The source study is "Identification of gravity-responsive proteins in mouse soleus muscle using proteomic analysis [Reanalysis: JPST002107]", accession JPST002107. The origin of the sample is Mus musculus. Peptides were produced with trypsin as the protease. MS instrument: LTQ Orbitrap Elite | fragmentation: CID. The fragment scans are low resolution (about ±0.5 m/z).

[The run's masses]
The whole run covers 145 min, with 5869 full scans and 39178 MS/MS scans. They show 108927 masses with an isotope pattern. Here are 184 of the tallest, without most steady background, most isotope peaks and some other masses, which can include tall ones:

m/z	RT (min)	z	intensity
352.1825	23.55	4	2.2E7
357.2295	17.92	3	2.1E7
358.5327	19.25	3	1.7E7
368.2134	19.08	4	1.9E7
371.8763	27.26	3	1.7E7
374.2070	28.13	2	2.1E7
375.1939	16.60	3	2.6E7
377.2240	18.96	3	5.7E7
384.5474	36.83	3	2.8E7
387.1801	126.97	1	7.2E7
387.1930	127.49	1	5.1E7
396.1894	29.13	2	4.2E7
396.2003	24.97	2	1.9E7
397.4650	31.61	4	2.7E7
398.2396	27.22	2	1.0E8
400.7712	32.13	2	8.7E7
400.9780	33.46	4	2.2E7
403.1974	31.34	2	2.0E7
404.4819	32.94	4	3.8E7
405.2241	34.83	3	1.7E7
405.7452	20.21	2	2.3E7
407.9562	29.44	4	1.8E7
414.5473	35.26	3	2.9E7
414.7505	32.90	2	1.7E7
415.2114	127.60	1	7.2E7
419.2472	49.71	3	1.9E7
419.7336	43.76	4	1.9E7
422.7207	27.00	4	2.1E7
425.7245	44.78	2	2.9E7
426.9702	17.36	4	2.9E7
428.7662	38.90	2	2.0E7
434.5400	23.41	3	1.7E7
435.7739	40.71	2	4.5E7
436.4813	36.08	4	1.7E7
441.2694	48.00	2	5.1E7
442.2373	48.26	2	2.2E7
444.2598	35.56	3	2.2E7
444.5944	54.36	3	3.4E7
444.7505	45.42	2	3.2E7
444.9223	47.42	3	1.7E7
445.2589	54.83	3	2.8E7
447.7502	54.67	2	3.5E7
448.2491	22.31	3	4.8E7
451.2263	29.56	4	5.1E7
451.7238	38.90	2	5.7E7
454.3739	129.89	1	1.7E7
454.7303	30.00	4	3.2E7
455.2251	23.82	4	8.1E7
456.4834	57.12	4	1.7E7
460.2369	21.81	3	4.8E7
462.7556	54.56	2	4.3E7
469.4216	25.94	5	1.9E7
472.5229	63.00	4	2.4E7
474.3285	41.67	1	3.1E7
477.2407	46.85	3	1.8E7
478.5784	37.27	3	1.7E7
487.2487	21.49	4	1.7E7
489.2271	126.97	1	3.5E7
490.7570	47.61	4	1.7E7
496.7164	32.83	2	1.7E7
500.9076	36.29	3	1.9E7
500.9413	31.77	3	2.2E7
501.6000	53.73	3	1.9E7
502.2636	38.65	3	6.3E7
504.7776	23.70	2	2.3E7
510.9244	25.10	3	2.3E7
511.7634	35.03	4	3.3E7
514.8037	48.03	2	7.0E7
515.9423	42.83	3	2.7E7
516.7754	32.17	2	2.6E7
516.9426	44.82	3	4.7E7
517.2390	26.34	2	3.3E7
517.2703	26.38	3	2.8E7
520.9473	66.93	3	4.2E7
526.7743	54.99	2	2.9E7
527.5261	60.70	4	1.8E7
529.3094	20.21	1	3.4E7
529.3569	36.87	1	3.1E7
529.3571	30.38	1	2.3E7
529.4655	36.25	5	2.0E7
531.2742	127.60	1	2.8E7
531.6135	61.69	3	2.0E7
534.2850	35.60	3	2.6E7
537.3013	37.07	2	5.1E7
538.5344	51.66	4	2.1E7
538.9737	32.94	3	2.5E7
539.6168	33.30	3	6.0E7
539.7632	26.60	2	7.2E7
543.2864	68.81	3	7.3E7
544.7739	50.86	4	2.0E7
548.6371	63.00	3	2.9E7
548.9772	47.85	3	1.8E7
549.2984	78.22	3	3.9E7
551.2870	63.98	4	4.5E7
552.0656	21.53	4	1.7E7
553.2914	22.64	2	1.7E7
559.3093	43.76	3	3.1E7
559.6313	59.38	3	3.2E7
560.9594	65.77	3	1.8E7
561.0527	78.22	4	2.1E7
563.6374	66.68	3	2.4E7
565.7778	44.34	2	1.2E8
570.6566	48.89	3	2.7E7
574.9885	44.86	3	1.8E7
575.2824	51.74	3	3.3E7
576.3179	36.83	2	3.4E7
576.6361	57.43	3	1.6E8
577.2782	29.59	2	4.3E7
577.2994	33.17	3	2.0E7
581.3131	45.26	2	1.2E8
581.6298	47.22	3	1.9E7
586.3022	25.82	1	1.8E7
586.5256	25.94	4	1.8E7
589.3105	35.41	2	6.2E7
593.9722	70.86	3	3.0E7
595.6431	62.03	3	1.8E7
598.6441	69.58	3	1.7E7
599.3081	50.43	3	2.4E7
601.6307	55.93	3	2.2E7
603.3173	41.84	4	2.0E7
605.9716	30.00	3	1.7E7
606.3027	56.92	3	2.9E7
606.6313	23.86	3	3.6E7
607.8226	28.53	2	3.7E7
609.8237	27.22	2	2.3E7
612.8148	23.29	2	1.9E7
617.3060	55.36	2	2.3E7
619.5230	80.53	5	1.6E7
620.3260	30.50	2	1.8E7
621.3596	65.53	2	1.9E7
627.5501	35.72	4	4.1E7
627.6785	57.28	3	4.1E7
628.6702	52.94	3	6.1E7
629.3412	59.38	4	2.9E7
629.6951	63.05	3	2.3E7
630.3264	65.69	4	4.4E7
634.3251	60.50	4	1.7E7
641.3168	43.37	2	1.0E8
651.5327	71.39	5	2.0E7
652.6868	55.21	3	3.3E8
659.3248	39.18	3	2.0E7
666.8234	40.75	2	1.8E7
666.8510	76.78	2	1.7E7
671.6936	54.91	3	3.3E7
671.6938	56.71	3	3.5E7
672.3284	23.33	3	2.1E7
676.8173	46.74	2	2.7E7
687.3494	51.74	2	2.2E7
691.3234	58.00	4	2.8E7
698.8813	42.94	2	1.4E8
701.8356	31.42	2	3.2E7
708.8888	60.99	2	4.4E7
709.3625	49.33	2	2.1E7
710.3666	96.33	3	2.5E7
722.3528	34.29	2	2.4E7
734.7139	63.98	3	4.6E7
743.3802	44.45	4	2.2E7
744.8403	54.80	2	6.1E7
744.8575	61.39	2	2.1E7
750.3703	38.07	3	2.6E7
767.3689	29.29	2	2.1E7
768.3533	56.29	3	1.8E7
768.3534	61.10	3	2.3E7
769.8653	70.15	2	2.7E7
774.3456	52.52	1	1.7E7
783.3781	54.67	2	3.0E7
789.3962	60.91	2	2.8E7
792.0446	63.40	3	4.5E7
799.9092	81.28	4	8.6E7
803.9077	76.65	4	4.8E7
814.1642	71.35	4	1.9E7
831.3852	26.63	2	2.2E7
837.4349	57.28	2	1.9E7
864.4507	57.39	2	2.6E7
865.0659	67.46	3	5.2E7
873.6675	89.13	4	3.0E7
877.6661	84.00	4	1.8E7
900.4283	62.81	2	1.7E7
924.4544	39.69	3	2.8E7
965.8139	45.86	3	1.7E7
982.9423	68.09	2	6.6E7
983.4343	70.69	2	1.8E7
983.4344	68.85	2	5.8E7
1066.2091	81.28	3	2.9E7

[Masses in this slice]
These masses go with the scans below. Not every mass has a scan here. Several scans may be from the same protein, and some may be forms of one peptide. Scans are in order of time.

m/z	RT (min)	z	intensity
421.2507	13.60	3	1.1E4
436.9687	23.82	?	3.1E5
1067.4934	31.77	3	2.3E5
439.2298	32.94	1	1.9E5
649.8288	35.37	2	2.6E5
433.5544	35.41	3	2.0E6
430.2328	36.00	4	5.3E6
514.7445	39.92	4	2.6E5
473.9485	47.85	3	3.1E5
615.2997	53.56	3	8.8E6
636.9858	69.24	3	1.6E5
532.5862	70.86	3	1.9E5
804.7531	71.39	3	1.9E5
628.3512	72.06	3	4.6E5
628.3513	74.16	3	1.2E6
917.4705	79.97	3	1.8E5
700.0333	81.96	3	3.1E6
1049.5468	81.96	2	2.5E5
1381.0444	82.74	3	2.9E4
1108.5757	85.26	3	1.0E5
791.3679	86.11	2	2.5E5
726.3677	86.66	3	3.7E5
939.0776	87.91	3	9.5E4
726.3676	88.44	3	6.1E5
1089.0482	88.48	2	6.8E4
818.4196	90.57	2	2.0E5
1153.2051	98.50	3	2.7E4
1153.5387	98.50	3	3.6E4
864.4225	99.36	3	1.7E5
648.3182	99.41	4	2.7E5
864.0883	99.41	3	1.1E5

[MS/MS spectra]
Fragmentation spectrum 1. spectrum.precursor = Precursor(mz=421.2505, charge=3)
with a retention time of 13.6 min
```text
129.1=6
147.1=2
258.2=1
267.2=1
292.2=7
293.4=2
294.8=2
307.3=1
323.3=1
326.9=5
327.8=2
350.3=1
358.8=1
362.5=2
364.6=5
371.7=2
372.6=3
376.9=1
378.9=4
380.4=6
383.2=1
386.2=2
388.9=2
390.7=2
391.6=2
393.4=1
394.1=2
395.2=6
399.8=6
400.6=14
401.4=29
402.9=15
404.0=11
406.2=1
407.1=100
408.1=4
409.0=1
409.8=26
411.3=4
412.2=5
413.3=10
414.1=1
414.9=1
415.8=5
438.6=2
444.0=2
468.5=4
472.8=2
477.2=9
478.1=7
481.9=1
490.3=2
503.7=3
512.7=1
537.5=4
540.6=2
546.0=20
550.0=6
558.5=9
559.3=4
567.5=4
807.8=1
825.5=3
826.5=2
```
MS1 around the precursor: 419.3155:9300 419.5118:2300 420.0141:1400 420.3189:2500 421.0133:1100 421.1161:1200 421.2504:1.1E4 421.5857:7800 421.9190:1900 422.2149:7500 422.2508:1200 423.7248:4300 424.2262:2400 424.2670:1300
Peak annotations:
y1-H2O 129.1
y1 147.1
b2-NH3 292.2
b6^2+ 380.4
y7^2+ 413.3
y8^2+ 477.2
y9^2+ 546.0
b9^2+ 558.5
y7 825.5
Best candidate: K[Carbamyl]HKPPKVQEK (55%) or [Carbamyl]-KHKPPKVQEK (30%) or something else (15%)
The fragments leave the site open.
From: Alpha-actinin-2 (Actn2, Q9JI91)

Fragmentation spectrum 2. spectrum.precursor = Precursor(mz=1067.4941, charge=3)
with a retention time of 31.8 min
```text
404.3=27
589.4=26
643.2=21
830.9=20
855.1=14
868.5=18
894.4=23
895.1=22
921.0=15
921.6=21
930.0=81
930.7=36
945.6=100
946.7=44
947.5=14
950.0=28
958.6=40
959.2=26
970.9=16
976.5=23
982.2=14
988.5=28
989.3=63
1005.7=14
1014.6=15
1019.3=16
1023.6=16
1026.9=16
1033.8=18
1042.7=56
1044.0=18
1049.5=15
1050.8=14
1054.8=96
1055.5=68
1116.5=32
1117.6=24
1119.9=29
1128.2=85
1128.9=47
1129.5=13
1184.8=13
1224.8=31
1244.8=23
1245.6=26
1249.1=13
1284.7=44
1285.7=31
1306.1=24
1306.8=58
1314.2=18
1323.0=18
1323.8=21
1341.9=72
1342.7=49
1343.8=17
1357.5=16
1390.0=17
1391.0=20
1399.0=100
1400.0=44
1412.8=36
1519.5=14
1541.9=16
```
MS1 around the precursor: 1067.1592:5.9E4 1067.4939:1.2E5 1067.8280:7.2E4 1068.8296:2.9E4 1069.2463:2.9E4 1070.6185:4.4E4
Peak annotations: none made
Best candidate: no peptide assigned

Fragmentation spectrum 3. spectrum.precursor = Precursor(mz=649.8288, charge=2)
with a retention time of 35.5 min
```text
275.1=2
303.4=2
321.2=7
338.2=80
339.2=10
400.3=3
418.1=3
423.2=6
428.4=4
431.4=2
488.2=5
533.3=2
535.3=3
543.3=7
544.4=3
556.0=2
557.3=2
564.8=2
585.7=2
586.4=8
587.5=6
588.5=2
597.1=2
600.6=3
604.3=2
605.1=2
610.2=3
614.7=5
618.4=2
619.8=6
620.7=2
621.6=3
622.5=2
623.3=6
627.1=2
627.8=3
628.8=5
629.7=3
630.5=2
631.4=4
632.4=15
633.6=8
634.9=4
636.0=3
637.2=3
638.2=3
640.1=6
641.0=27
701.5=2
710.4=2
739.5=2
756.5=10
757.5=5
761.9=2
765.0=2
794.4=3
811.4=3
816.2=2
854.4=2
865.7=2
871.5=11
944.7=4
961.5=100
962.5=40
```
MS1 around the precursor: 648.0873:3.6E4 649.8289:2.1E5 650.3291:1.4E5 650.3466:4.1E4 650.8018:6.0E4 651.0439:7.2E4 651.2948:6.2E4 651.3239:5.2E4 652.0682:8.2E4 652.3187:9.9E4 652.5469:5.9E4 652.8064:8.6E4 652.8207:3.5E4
Peak annotations: none made
Best candidate: no reliable match

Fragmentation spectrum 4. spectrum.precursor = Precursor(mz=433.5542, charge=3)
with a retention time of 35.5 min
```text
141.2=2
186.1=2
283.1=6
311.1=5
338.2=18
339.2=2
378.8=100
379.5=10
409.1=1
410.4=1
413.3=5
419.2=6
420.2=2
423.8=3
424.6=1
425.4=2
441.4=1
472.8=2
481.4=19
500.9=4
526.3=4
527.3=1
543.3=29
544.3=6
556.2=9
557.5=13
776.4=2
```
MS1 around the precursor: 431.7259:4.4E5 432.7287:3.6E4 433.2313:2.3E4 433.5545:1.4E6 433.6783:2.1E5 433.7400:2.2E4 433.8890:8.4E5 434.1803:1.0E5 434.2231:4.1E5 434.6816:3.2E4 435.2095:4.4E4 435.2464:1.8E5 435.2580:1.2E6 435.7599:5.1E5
Peak annotations:
b1 186.1
y2 338.2
y5^2+ 378.8
b6^2+ 423.8
b7^2+ 481.4
y7^2+ 500.9
b4-NH3 526.3
b4-NH3 iso1 527.3
b4 543.3
b4 iso1 544.3
y8^2+ 557.5
Best candidate: [Carbamidomethyl]-KLEDFRDYR (75%) or K[Carbamidomethyl]LEDFRDYR (10%)
The fragments leave the site open.
From: Alpha-actinin-2 (Actn2, Q9JI91) (or a close relative)

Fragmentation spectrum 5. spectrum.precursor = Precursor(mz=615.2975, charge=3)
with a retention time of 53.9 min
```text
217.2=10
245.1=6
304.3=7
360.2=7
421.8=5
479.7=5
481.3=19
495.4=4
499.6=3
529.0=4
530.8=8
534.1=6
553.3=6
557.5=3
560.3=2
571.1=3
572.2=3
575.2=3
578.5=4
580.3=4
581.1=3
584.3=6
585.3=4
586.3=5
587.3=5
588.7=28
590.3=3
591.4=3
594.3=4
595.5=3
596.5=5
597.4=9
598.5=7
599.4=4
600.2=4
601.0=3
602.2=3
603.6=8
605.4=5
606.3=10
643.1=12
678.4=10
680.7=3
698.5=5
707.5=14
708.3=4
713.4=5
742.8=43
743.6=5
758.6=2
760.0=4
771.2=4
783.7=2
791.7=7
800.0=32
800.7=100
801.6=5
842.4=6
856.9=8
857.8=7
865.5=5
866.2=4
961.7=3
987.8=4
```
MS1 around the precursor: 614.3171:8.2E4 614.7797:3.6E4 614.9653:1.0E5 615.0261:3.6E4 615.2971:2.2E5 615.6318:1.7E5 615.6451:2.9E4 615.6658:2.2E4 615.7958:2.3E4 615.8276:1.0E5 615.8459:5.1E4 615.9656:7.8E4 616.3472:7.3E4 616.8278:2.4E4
Peak annotations:
a2 217.2
b2 245.1
y2 304.3
b3 360.2
y9^2+ 529.0
b5 560.3
y11^2+ 643.1
y12^2+ 707.5
b13^2+ 713.4
y13^2+ 742.8
y14^2+ 800.7
y7 842.4
y15^2+ 856.9
Best candidate: MLDAEDIVN[Deamidated]TPKPDER (98%)
From: Alpha-actinin-2 (Actn2, Q9JI91)

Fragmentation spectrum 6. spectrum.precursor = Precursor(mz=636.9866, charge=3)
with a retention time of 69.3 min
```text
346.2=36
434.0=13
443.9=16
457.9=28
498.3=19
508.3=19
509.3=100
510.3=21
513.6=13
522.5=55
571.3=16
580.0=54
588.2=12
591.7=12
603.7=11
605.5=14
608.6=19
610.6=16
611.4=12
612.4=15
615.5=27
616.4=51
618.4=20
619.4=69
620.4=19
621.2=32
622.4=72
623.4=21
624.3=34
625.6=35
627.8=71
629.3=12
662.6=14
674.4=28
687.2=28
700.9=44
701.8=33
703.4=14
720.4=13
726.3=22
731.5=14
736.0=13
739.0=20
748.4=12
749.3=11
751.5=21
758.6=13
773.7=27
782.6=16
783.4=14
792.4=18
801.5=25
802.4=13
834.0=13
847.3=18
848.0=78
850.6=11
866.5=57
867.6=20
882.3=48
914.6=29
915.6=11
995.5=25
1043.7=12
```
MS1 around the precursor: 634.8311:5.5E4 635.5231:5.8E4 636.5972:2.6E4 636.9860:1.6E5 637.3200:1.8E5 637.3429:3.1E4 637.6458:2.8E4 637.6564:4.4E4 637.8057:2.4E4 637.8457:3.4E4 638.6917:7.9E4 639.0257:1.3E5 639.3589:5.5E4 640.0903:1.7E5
Peak annotations:
y3 346.2
b8^2+ 457.9
y8^2+ 498.3
y4 509.3
y4 iso1 510.3
b9^2+ 522.5
b10^2+ 580.0
y10^2+ 612.4
y5 622.4
y5 iso1 623.4
b12^2+ 700.9
y6 751.5
b13^2+ 782.6
b7 801.5
b7 iso1 802.4
y14^2+ 834.0
y7 866.5
y7 iso1 867.6
b15^2+ 882.3
b8 914.6
b8 iso1 915.6
y8 995.5
Best candidate: LEKSIDDLEDELYAQK (99%)
From: Tropomyosin alpha-1 chain (Tpm1, P58771)

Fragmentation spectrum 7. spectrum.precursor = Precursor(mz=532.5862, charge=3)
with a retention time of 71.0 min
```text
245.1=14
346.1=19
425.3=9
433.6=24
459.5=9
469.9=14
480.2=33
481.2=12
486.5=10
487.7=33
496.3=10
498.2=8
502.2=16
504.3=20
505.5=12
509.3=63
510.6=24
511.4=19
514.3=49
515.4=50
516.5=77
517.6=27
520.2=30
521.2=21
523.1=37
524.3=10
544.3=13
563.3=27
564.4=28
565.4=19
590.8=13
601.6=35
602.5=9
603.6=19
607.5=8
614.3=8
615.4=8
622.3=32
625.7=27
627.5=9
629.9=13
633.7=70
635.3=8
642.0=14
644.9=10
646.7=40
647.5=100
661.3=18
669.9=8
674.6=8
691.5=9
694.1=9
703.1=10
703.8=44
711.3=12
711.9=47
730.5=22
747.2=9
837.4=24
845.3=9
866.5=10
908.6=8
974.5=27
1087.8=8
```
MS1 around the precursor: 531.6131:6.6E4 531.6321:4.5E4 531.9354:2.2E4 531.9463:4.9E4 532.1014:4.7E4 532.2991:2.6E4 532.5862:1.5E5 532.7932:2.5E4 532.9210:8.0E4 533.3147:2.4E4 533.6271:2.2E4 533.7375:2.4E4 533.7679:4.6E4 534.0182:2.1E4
Against scan 6, this peptide measures about 313.20 Da lighter. Recurring here: scan 6's y3, y4, y5, y7 and y8^2+. Shifted by that mass, divided by the ion's charge: scan 6's b12^2+ to 544.3 (b9^2+ here), b13^2+ to 625.7 (b10^2+ here).
Peak annotations:
y3 346.1
y7^2+ 433.6
b8^2+ 487.7
y8^2+ 498.2
y4 509.3
b9^2+ 544.3
y5 622.3
b10^2+ 625.7
y11^2+ 669.9
b6 730.5
b7 845.3
y7 866.5
b8 974.5
Best candidate: [Carbamidomethyl]-SIDDLEDELYAQK (70%) or something else (30%)
From: Tropomyosin alpha-1 chain (Tpm1, P58771), if the peptide is right

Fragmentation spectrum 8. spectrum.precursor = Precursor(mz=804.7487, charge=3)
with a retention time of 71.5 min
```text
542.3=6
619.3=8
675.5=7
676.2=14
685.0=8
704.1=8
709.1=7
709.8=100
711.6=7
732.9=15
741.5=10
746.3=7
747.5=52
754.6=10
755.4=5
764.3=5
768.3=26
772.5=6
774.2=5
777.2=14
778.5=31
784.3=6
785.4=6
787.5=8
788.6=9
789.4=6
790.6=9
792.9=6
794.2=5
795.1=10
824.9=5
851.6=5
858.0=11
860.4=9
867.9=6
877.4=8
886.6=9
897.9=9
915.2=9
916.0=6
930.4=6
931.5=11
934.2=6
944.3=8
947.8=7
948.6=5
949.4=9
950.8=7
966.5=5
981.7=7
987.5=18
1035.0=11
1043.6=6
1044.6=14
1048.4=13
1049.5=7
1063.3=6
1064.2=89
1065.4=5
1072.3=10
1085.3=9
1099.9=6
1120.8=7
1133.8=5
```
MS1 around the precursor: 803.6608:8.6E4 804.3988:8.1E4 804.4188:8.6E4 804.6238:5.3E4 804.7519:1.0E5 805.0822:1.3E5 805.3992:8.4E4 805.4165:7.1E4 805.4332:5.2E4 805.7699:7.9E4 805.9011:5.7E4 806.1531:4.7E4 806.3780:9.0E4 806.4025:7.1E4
Peak annotations:
y5 619.3
b13^2+ 685.0
y19^3+ 709.8
b14^2+ 741.5
y6 or y20^3+ 747.5
b15^2+ 777.2
y15^2+ 858.0
y7 860.4
b17^2+ 897.9
y8 931.5
y9 1044.6
y19^2+ 1064.2
y20^2+ 1120.8
Best candidate: ATLPEADGERQSILAIQN[Deamidated]EVEK (80%) or ATLPEADGERQSILAIQ[Deamidated]NEVEK (15%)
The fragments leave the site open.
From: Alpha-actinin-2 (Actn2, Q9JI91)

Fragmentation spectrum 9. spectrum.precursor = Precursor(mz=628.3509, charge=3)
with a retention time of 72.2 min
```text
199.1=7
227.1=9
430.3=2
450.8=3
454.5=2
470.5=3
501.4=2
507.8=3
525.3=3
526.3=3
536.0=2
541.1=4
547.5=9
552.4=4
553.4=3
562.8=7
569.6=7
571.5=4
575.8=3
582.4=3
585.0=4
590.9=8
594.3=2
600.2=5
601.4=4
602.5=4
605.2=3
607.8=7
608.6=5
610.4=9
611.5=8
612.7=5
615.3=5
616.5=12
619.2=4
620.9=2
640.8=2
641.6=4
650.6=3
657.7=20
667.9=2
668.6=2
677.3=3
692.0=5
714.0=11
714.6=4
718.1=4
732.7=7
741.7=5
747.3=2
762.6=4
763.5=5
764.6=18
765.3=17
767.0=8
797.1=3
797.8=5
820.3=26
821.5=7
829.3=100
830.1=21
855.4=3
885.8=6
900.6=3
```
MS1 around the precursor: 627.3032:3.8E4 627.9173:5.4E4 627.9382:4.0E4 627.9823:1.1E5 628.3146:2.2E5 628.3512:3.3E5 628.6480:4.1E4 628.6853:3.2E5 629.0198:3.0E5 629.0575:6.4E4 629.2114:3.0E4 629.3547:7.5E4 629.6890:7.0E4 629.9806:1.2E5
Peak annotations:
b2 227.1
y7^2+ 450.8
y9^2+ 571.5
y14^3+ 590.9
y10^2+ 657.7
y11^2+ 714.0
y6 763.5
y12^2+ 764.6
y13-H2O^2+ or y13-NH3^2+ 820.3
y13^2+ 829.3
y7 900.6
Best candidate: LLETID[Carbamidomethyl]QLHLEFAKR (55%) or LLETIDQLH[Carbamidomethyl]LEFAKR (10%) or LLETIDQLHLEFAK[Carbamidomethyl]R (5%) or something else (30%)
The fragments leave the site open.
From: Alpha-actinin-2 (Actn2, Q9JI91), if the peptide is right

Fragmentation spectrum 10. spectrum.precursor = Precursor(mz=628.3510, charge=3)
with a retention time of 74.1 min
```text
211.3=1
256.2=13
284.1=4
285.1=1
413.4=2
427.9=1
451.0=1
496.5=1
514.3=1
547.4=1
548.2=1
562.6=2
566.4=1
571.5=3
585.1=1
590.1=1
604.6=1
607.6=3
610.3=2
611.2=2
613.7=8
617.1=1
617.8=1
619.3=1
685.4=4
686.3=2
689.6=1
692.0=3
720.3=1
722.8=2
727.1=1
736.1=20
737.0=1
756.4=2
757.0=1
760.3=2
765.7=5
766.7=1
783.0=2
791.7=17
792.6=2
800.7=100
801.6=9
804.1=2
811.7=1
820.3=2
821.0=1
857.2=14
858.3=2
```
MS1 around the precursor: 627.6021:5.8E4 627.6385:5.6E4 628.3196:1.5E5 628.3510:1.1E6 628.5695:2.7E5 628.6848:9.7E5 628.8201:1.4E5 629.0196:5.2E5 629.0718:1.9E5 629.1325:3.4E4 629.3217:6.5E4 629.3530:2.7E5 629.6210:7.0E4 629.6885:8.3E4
Peak annotations:
a2 256.2
b2 284.1
b3 413.4
y9^2+ 571.5
y11^2+ 685.4
y12^2+ 736.1
y13-H2O^2+ or y13-NH3^2+ 791.7
y13^2+ 800.7
y14^2+ 857.2
Best candidate: [Carbamidomethyl]-LLETIDQLHLEFAKR (80%) or something else (20%)
From: Alpha-actinin-2 (Actn2, Q9JI91), if the peptide is right

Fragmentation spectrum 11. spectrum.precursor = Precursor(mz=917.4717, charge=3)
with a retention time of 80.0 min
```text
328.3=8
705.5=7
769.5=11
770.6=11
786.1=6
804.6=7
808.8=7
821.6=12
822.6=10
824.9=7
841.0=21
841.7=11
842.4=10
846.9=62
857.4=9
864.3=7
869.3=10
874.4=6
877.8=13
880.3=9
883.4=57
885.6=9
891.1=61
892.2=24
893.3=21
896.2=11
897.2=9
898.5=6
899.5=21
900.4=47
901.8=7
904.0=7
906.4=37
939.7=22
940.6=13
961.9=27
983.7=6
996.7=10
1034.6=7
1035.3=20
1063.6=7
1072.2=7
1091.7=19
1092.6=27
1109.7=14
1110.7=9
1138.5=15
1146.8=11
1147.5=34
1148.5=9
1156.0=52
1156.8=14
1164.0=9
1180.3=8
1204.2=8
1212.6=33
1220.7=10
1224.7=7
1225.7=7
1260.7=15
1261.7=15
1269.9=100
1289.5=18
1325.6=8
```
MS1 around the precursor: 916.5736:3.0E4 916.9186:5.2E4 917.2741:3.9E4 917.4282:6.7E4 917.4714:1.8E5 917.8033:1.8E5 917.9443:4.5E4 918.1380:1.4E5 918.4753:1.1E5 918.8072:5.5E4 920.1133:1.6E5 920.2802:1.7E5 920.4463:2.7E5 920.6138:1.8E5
Peak annotations: none made
Best candidate: no confident match

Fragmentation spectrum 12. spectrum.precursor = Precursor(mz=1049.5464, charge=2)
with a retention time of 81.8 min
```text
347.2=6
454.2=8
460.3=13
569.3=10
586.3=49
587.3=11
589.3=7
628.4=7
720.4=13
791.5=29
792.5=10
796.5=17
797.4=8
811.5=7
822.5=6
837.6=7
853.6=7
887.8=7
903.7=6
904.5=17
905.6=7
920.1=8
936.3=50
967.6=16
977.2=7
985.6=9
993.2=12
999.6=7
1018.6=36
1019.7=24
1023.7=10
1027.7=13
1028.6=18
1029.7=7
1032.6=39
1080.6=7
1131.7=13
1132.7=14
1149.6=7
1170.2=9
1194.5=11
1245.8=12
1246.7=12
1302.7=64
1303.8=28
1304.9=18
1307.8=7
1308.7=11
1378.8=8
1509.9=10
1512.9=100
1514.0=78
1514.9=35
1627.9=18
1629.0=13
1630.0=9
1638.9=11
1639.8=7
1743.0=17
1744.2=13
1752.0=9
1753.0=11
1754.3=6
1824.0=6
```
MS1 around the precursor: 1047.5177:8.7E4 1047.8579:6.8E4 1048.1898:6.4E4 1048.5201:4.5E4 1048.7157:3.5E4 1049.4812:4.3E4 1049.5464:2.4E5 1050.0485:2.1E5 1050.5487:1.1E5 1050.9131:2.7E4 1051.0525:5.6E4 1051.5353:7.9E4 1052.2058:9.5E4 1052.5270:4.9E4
Peak annotations:
y3 347.2
b4-NH3 454.2
y4 460.3
b5-NH3 569.3
b5 586.3
b5 iso1 587.3
y5 589.3
y6 720.4
y7 791.5
y7 iso1 792.5
b7 796.5
b7 iso1 797.4
b8 853.6
y8 904.5
y8 iso1 905.6
y17^2+ 936.3
b9 or b18-H2O^2+ 967.6
y18^2+ 993.2
y9 1018.6
y9 iso1 1019.7
b10 1080.6
y10 1131.7
b11 1194.5
y11 1245.8
y12 1302.7
y12 iso1 1303.8
b12 1307.8
b13 1378.8
b14 1509.9
y14 1512.9
y14 iso1 1514.0
y15 1627.9
y15 iso1 1629.0
b15 1638.9
b15 iso1 1639.8
y16 1743.0
y16 iso1 1744.2
b16 1752.0
b16 iso1 1753.0
Best candidate: LNKDDPIGNINLAMEIAEK (99%)
From: Alpha-actinin-2 (Actn2, Q9JI91)

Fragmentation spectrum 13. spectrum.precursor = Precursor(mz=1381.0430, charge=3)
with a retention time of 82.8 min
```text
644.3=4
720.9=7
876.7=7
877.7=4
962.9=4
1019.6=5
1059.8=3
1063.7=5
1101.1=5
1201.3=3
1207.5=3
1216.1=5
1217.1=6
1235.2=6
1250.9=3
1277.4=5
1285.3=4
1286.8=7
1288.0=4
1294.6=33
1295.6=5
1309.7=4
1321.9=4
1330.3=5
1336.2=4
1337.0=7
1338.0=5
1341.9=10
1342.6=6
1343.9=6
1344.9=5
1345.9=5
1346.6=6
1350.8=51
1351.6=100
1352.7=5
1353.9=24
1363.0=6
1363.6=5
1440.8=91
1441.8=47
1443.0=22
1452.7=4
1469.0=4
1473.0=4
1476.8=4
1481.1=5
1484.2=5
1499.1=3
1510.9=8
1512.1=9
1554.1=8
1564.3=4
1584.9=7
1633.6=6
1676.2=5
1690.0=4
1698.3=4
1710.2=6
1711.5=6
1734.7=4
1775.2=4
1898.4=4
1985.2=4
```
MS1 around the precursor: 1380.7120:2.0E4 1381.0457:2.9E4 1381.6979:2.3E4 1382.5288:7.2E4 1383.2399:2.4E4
Peak annotations:
y8 876.7
y8 iso1 877.7
y12 1286.8
b24^2+ 1294.6
b25-H2O^2+ 1341.9
y13 1343.9
y13 iso1 1344.9
b25^2+ 1350.8
y14 1440.8
y14 iso1 1441.8
y15 1554.1
y17 1710.2
Best candidate: LKSHPSAPWTGQIIVTEEEPTEGVIPGPPTDLSVTEATR picked at isotope +1 (45%) or something else (55%)
From: Myomesin-1 (Myom1, Q62234), if the peptide is right

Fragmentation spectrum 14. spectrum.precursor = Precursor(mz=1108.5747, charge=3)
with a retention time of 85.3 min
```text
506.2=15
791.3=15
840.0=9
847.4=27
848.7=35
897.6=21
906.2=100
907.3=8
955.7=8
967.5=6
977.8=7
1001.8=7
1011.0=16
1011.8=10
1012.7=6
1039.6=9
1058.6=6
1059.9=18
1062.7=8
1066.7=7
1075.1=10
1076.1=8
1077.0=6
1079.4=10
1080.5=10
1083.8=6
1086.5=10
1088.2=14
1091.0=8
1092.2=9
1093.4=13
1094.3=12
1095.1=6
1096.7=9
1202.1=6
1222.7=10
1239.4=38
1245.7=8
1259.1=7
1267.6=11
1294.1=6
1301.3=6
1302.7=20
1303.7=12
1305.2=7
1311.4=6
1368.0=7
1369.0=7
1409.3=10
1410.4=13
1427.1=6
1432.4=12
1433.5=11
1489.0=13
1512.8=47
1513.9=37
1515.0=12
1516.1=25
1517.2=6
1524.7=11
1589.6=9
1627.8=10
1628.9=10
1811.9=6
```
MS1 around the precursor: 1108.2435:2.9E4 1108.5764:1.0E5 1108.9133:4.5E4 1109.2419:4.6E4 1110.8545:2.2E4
Peak annotations:
b4 506.2
y7 or b13^2+ 791.3
b7 847.4
b14^2+ 848.7
b15^2+ 906.2
b17^2+ 1011.0
b18^2+ 1039.6
b28^3+ 1059.9
y28^3+ 1062.7
b19^2+ 1096.7
y11 1245.7
y12 1302.7
y12 iso1 1303.7
y25^2+ 1409.3
b25^2+ 1432.4
b26^2+ 1489.0
y14 1512.8
y14 iso1 1513.9
b27^2+ 1524.7
y15 1627.8
y15 iso1 1628.9
Best candidate: HRPDLIDYSKLNKDDPIGNINLAMEIAEK picked at isotope +1 (35%) or HRPDLIDYSKLNKDDPIGNIN[Deamidated]LAMEIAEK (25%) or HRPDLIDYSKLNKDDPIGN[Deamidated]INLAMEIAEK (20%) or something else (20%)
From: Alpha-actinin-2 (Actn2, Q9JI91)

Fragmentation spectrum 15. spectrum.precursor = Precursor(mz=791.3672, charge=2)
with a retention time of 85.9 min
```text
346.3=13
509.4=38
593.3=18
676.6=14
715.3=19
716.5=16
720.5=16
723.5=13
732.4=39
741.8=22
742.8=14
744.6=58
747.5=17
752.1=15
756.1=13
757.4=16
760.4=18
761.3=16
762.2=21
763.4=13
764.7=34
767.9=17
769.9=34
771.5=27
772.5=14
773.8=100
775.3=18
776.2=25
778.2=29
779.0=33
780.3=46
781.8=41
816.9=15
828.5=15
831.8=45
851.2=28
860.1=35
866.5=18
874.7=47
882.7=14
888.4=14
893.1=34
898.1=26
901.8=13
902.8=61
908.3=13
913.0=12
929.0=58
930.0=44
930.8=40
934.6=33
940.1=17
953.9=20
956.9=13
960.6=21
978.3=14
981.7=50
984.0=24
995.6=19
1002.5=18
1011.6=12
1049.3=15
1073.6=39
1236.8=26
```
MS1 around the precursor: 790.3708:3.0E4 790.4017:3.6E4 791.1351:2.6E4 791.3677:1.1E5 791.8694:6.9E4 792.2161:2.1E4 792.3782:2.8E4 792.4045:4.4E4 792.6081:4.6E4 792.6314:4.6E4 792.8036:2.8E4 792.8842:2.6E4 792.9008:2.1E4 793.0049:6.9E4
Peak annotations:
y3 346.3
y4 509.4
b7 831.8
y7 866.5
b8 960.6
y8 995.6
b9 1073.6
b10 1236.8
Best candidate: [Carbamyl]-SIDDLEDELYAQK (35%) or something else (65%)
From: Tropomyosin alpha-1 chain (Tpm1, P58771), if the peptide is right

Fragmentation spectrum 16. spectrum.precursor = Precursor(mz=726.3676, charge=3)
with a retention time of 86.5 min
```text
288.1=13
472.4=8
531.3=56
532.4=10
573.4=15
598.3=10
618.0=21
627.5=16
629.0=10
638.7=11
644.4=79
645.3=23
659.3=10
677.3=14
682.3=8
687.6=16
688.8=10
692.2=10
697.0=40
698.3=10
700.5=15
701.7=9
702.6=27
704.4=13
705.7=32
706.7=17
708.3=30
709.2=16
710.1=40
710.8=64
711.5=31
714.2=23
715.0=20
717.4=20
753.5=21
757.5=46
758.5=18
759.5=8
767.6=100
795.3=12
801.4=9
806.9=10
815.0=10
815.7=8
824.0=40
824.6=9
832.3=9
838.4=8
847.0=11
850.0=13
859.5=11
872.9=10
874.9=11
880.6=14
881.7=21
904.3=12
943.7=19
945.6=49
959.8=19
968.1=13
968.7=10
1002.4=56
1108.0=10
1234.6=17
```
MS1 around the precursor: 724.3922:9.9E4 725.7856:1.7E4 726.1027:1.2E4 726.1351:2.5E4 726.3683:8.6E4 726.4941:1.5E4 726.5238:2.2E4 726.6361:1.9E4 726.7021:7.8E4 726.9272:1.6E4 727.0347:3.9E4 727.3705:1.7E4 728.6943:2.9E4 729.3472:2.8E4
Peak annotations:
y2 288.1
y7^2+ 472.4
y4 531.3
y4 iso1 532.4
b10^2+ 618.0
y5 644.4
y5 iso1 645.3
b11^2+ 710.8
y11^2+ 711.5
y6 757.5
y6 iso1 758.5
b12^2+ 767.6
b13-H2O^2+ 815.0
b13^2+ 824.0
y14^2+ 904.3
y7 943.7
b15^2+ 945.6
y15^2+ 968.1
b16^2+ 1002.4
b10 1234.6
Best candidate: LEQAEK[Carbamidomethyl]GYEEWLLNEIR (35%) or LEQAEKGYEE[Carbamidomethyl]WLLNEIR (10%) or LEQAEKGYE[Carbamidomethyl]EWLLNEIR (10%) or LEQAE[Carbamidomethyl]KGYEEWLLNEIR (10%) or something else (35%)
The fragments leave the site open.
From: Alpha-actinin-2 (Actn2, Q9JI91) (or a close relative), if the peptide is right

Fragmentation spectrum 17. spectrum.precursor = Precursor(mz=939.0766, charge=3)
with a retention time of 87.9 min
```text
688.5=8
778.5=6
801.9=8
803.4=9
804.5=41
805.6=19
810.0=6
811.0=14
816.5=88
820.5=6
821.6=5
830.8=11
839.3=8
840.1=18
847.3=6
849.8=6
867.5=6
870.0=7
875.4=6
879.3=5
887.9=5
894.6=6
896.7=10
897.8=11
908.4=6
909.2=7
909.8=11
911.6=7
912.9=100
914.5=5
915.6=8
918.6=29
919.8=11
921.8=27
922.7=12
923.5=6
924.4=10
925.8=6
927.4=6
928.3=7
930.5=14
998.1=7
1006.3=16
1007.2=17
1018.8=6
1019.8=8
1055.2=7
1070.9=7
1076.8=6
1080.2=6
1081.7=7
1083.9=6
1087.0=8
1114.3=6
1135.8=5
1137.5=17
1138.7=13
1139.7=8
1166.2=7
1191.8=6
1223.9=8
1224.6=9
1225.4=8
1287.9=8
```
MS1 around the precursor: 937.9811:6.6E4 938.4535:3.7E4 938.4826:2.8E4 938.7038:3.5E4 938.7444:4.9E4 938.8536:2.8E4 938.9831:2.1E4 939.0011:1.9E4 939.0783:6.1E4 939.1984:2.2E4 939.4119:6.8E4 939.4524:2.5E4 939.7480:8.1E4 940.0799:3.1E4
Peak annotations:
y8 804.5
y8 iso1 805.6
b9-NH3 or b18^2+ 1006.3
y20^2+ 1019.8
y11 1137.5
y12 1224.6
y12 iso1 1225.4
Best candidate: NM[Oxidation]NC[Carbamidomethyl]IEMGGN[Deamidated]PLENSGFEPGAFDGLK (35%) or NM[Oxidation]NC[Carbamidomethyl]IEMGGNPLENSGFEPGAFDGLK picked at isotope +1 (15%) or NM[Oxidation]N[Deamidated]C[Carbamidomethyl]IEMGGNPLENSGFEPGAFDGLK (10%) or NMNC[Carbamidomethyl]IEM[Oxidation]GGN[Deamidated]PLENSGFEPGAFDGLK (5%) or something else (35%)
From: Biglycan (Bgn, P28653), if the peptide is right

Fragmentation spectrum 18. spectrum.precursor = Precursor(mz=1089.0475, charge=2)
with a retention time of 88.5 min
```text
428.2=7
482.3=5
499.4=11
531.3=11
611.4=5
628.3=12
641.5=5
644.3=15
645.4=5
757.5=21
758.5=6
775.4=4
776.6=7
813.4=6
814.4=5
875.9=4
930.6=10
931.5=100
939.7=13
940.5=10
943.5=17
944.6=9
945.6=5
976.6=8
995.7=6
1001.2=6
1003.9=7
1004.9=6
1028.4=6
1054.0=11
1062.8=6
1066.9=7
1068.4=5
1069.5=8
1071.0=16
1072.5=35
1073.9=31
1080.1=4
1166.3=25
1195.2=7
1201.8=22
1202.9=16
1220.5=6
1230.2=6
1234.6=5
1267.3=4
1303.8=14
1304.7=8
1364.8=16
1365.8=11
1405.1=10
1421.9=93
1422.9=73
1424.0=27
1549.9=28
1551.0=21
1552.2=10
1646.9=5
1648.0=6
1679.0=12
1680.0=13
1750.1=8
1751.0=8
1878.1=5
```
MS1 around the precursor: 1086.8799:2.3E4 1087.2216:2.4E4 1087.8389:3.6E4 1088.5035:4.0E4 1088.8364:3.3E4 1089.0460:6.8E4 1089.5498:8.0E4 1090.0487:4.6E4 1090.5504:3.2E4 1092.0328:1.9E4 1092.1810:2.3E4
Peak annotations:
b3 428.2
b4-NH3 482.3
b4 499.4
y4 531.3
b5-NH3 611.4
b5 628.3
y5 644.3
y5 iso1 645.4
y6 757.5
y6 iso1 758.5
y12^2+ 775.4
b7 813.4
y15-H2O^2+ 930.6
y15^2+ 939.7
y7 943.5
y7 iso1 944.6
b8 976.6
y8 1072.5
precursor-H2O^2+ 1080.1
y9 1201.8
y9 iso1 1202.9
b10 1234.6
y10 1364.8
y10 iso1 1365.8
y11 1421.9
y11 iso1 1422.9
y12 1549.9
y12 iso1 1551.0
b13 1646.9
b13 iso1 1648.0
y13 1679.0
y13 iso1 1680.0
y14 1750.1
y14 iso1 1751.0
y15 1878.1
Best candidate: [Carbamidomethyl]-LEQAEKGYEEWLLNEIR (85%) or something else (15%)
From: Alpha-actinin-2 (Actn2, Q9JI91) (or a close relative)

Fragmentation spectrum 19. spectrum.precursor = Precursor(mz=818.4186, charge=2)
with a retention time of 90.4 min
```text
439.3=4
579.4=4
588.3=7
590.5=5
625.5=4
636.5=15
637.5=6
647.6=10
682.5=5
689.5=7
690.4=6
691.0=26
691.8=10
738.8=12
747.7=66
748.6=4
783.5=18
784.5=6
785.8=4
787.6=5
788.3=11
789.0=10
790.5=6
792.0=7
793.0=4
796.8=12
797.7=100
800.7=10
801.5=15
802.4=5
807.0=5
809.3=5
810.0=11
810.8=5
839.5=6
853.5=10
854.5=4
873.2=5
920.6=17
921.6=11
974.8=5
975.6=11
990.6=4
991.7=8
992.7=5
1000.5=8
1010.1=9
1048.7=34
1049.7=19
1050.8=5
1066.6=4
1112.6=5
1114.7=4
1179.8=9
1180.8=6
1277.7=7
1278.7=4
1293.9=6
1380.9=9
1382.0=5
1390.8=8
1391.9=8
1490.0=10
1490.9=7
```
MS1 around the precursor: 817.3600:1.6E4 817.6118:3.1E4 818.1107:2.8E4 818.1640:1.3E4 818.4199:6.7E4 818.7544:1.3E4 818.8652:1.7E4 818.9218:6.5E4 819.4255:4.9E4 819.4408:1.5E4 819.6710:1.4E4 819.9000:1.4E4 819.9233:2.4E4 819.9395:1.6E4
Peak annotations:
b4-H2O 439.3
y5 579.4
b5 588.3
y11^2+ 590.5
y6 636.5
y6 iso1 637.5
y12^2+ 647.6
y13^2+ 691.0
y14^2+ 747.7
y7 783.5
y7 iso1 784.5
b8 853.5
b8 iso1 854.5
y8 920.6
y8 iso1 921.6
y9 991.7
y9 iso1 992.7
b9 1000.5
y10 1048.7
y10 iso1 1049.7
b11 1114.7
y11 1179.8
y11 iso1 1180.8
b12 1277.7
b12 iso1 1278.7
y12 1293.9
y13 1380.9
y13 iso1 1382.0
b13 1390.8
b13 iso1 1391.9
b14 1490.0
b14 iso1 1490.9
Best candidate: [Carbamyl]-VLSNMGAHFGGYLVK (85%) or something else (15%)
From: Troponin T, slow skeletal muscle (Tnnt1, O88346)

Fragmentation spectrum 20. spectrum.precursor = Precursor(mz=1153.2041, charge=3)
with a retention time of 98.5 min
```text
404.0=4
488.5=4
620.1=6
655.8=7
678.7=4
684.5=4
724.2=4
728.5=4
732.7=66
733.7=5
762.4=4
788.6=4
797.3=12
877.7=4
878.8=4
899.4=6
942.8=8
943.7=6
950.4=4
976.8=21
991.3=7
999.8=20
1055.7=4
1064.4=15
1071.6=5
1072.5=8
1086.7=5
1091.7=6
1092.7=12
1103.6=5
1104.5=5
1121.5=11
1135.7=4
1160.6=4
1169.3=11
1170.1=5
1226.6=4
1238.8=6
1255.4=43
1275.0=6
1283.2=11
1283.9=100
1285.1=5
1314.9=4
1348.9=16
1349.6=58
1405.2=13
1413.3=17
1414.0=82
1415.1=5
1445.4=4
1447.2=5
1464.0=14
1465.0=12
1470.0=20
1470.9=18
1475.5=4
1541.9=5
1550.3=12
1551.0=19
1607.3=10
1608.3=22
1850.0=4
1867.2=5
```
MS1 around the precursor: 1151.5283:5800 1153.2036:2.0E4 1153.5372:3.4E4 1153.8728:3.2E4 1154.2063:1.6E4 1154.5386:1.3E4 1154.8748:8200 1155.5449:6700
Peak annotations:
y6^2+ 404.0
y10^2+ 620.1
y11^2+ 655.8
y5 678.7
y13^2+ 732.7
b6 762.4
y6-H2O 788.6
y14^2+ 797.3
y16^2+ 899.4
y17^2+ or y26^3+ 942.8
b8 950.4
y8 976.8
y18^2+ 999.8
y19^2+ 1064.4
y9 1091.7
b10-H2O 1103.6
b10 1121.5
y21^2+ 1169.3
y22^2+ 1226.6
y10 1238.8
y24^2+ 1283.2
y25^2+ or y12-H2O 1348.9
y26^2+ 1413.3
b27^2+ 1447.2
y13 1464.0
y13 iso1 1465.0
y27^2+ 1470.0
Best candidate: NMNC[Carbamidomethyl]IEMGGNPLENSGFEPGAFDGLKLNYLR (99%)
From: Biglycan (Bgn, P28653)

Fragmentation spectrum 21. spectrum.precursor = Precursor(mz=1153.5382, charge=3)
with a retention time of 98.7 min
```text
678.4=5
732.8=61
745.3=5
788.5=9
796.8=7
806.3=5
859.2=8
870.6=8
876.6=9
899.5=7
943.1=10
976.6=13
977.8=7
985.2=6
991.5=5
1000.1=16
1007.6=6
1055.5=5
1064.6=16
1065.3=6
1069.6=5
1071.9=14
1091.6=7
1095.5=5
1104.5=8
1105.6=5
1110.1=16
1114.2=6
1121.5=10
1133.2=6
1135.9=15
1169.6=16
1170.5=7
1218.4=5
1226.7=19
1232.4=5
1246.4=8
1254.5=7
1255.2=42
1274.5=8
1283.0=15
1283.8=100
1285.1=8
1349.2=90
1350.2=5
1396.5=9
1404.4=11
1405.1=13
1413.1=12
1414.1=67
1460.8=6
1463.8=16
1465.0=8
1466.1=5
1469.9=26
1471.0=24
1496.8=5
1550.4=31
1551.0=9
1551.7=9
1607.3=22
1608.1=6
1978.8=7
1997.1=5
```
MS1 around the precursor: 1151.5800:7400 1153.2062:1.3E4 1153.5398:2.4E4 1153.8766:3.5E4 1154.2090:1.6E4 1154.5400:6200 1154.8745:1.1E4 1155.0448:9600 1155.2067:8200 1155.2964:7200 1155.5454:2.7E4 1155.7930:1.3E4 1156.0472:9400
Peak annotations:
y5 678.4
y13^2+ 732.8
b6-NH3 745.3
y6-H2O or b14^2+ 788.5
y15^2+ 870.6
y8 976.6
y8 iso1 977.8
y18^2+ 1000.1
b9 1007.6
y19^2+ 1064.6
y29^3+ 1071.9
y9 1091.6
b10-NH3 1104.5
b10-NH3 iso1 1105.6
b10 1121.5
y21^2+ 1169.6
b11 1218.4
y22^2+ 1226.7
y23^2+ 1255.2
y24^2+ 1283.8
y25^2+ 1349.2
y26-NH3^2+ or y26-H2O^2+ 1405.1
y26^2+ 1414.1
b13 1460.8
y13 1463.8
y13 iso1 1465.0
y28^2+ 1550.4
y29^2+ 1607.3
b18-NH3 1978.8
Best candidate: NMNC[Carbamidomethyl]IEMGGNPLEN[Deamidated]SGFEPGAFDGLKLNYLR (45%) or something else (55%)
From: Biglycan (Bgn, P28653), if the peptide is right

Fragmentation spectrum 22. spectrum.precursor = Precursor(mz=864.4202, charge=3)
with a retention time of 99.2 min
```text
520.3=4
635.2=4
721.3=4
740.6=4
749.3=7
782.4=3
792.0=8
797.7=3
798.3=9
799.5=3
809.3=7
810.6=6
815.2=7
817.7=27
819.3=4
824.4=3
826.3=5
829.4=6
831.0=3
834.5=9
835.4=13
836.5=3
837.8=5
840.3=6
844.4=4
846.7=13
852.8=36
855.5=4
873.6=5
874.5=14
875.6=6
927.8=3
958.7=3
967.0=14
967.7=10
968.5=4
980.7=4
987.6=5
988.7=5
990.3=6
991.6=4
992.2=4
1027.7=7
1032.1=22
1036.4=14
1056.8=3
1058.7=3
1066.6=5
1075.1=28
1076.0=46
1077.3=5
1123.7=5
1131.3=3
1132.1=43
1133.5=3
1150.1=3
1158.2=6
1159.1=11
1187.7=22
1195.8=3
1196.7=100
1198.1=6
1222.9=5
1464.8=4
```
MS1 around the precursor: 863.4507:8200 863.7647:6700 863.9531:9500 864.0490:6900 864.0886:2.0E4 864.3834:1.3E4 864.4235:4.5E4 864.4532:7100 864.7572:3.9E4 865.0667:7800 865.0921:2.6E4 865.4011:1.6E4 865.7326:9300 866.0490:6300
Peak annotations:
y5 635.2
y6 782.4
y19^3+ 798.3
y13^2+ 817.7
b7 844.4
y14^2+ 874.5
y15^2+ 967.7
y16^2+ 1032.1
b17^2+ 1036.4
y17^2+ 1076.0
y18^2+ 1132.1
y19-H2O^2+ 1187.7
y19^2+ 1196.7
Best candidate: AQELSEWIHQ[Deamidated]LESEKFDLMEK (90%)
From: Troponin T, slow skeletal muscle (Tnnt1, O88346)

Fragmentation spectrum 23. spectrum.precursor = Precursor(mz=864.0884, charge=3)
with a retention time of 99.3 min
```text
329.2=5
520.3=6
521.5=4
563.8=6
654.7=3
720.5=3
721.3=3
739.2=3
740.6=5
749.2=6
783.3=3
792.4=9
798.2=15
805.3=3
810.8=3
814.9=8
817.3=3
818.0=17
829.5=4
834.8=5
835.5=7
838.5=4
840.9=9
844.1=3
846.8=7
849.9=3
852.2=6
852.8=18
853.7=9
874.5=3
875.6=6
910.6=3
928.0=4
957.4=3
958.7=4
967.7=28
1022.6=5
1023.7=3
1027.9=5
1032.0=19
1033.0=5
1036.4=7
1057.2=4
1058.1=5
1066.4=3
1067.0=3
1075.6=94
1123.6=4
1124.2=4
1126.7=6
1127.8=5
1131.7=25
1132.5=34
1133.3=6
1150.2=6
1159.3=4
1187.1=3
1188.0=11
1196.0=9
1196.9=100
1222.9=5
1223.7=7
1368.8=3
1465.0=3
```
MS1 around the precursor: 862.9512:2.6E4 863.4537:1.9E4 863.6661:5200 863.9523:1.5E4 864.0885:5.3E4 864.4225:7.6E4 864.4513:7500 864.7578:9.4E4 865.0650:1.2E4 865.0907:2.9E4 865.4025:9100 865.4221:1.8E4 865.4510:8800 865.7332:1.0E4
Relative to scan 22, this peptide measures about 1.00 Da lighter. Shared peaks include that scan's y16^2+, y18^2+ and y19^3+.
Peak annotations:
b3 329.2
y9^2+ 563.8
y19^3+ 798.2
b14^2+ 840.9
y7 910.6
b8 957.4
y16^2+ 1032.0
y9 1126.7
y9 iso1 1127.8
y18^2+ 1131.7
y19^2+ 1196.0
y11 1368.8
Best candidate: AQELSEWIHQLESEKFDLMEK (99%)
From: Troponin T, slow skeletal muscle (Tnnt1, O88346)

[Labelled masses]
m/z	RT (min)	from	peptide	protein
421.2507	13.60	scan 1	K[Carbamyl]HKPPKVQEK (site uncertain)	Actn2
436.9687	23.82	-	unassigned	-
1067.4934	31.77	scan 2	unassigned	-
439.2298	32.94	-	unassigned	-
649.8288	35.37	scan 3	unassigned	-
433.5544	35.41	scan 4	[Carbamidomethyl]-KLEDFRDYR (site uncertain)	Actn2 (or a close relative)
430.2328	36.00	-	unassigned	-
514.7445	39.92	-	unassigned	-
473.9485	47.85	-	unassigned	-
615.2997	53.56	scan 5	MLDAEDIVN[Deamidated]TPKPDER	Actn2
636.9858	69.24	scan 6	LEKSIDDLEDELYAQK	Tpm1
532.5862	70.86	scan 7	[Carbamidomethyl]-SIDDLEDELYAQK (uncertain)	Tpm1, if the peptide is right
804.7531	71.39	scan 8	ATLPEADGERQSILAIQN[Deamidated]EVEK (site uncertain)	Actn2
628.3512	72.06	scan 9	LLETID[Carbamidomethyl]QLHLEFAKR (uncertain)	Actn2, if the peptide is right
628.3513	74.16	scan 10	[Carbamidomethyl]-LLETIDQLHLEFAKR (uncertain)	Actn2, if the peptide is right
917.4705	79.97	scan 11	unassigned	-
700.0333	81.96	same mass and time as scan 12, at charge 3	LNKDDPIGNINLAMEIAEK	Actn2
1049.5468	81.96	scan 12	LNKDDPIGNINLAMEIAEK	Actn2
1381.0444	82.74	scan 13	LKSHPSAPWTGQIIVTEEEPTEGVIPGPPTDLSVTEATR picked at isotope +1 (only a guess)	Myom1, if the peptide is right
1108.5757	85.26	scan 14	HRPDLIDYSKLNKDDPIGNINLAMEIAEK picked at isotope +1 (modification uncertain)	Actn2
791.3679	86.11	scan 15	[Carbamyl]-SIDDLEDELYAQK (only a guess)	Tpm1, if the peptide is right
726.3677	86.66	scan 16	LEQAEK[Carbamidomethyl]GYEEWLLNEIR (only a guess)	Actn2 (or a close relative), if the peptide is right
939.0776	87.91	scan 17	NM[Oxidation]NC[Carbamidomethyl]IEMGGN[Deamidated]PLENSGFEPGAFDGLK (only a guess)	Bgn, if the peptide is right
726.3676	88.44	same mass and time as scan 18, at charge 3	[Carbamidomethyl]-LEQAEKGYEEWLLNEIR	Actn2 (or a close relative)
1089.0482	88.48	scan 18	[Carbamidomethyl]-LEQAEKGYEEWLLNEIR	Actn2 (or a close relative)
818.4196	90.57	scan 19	[Carbamyl]-VLSNMGAHFGGYLVK	Tnnt1
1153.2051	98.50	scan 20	NMNC[Carbamidomethyl]IEMGGNPLENSGFEPGAFDGLKLNYLR	Bgn
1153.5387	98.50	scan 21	NMNC[Carbamidomethyl]IEMGGNPLEN[Deamidated]SGFEPGAFDGLKLNYLR (only a guess)	Bgn, if the peptide is right
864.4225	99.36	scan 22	AQELSEWIHQ[Deamidated]LESEKFDLMEK	Tnnt1
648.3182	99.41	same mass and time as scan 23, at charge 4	AQELSEWIHQLESEKFDLMEK	Tnnt1
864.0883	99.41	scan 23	AQELSEWIHQLESEKFDLMEK	Tnnt1

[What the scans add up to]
- Scans 1, 4, 5, 8, 12, 14 and 18: 7 peptides of Alpha-actinin-2 (Actn2, Q9JI91). These scans cover residues 193-221, 228-243, 319-327, 329-338, 378-394 and 563-584 of its 894 residues. 2 of the peptides could also come from a close relative. Scans 9, 10 and 16 may belong here too.
- Scans 19, 22 and 23: 2 peptides of Troponin T, slow skeletal muscle (Tnnt1, O88346). These scans cover residues 153-167 and 207-227 of its 262 residues.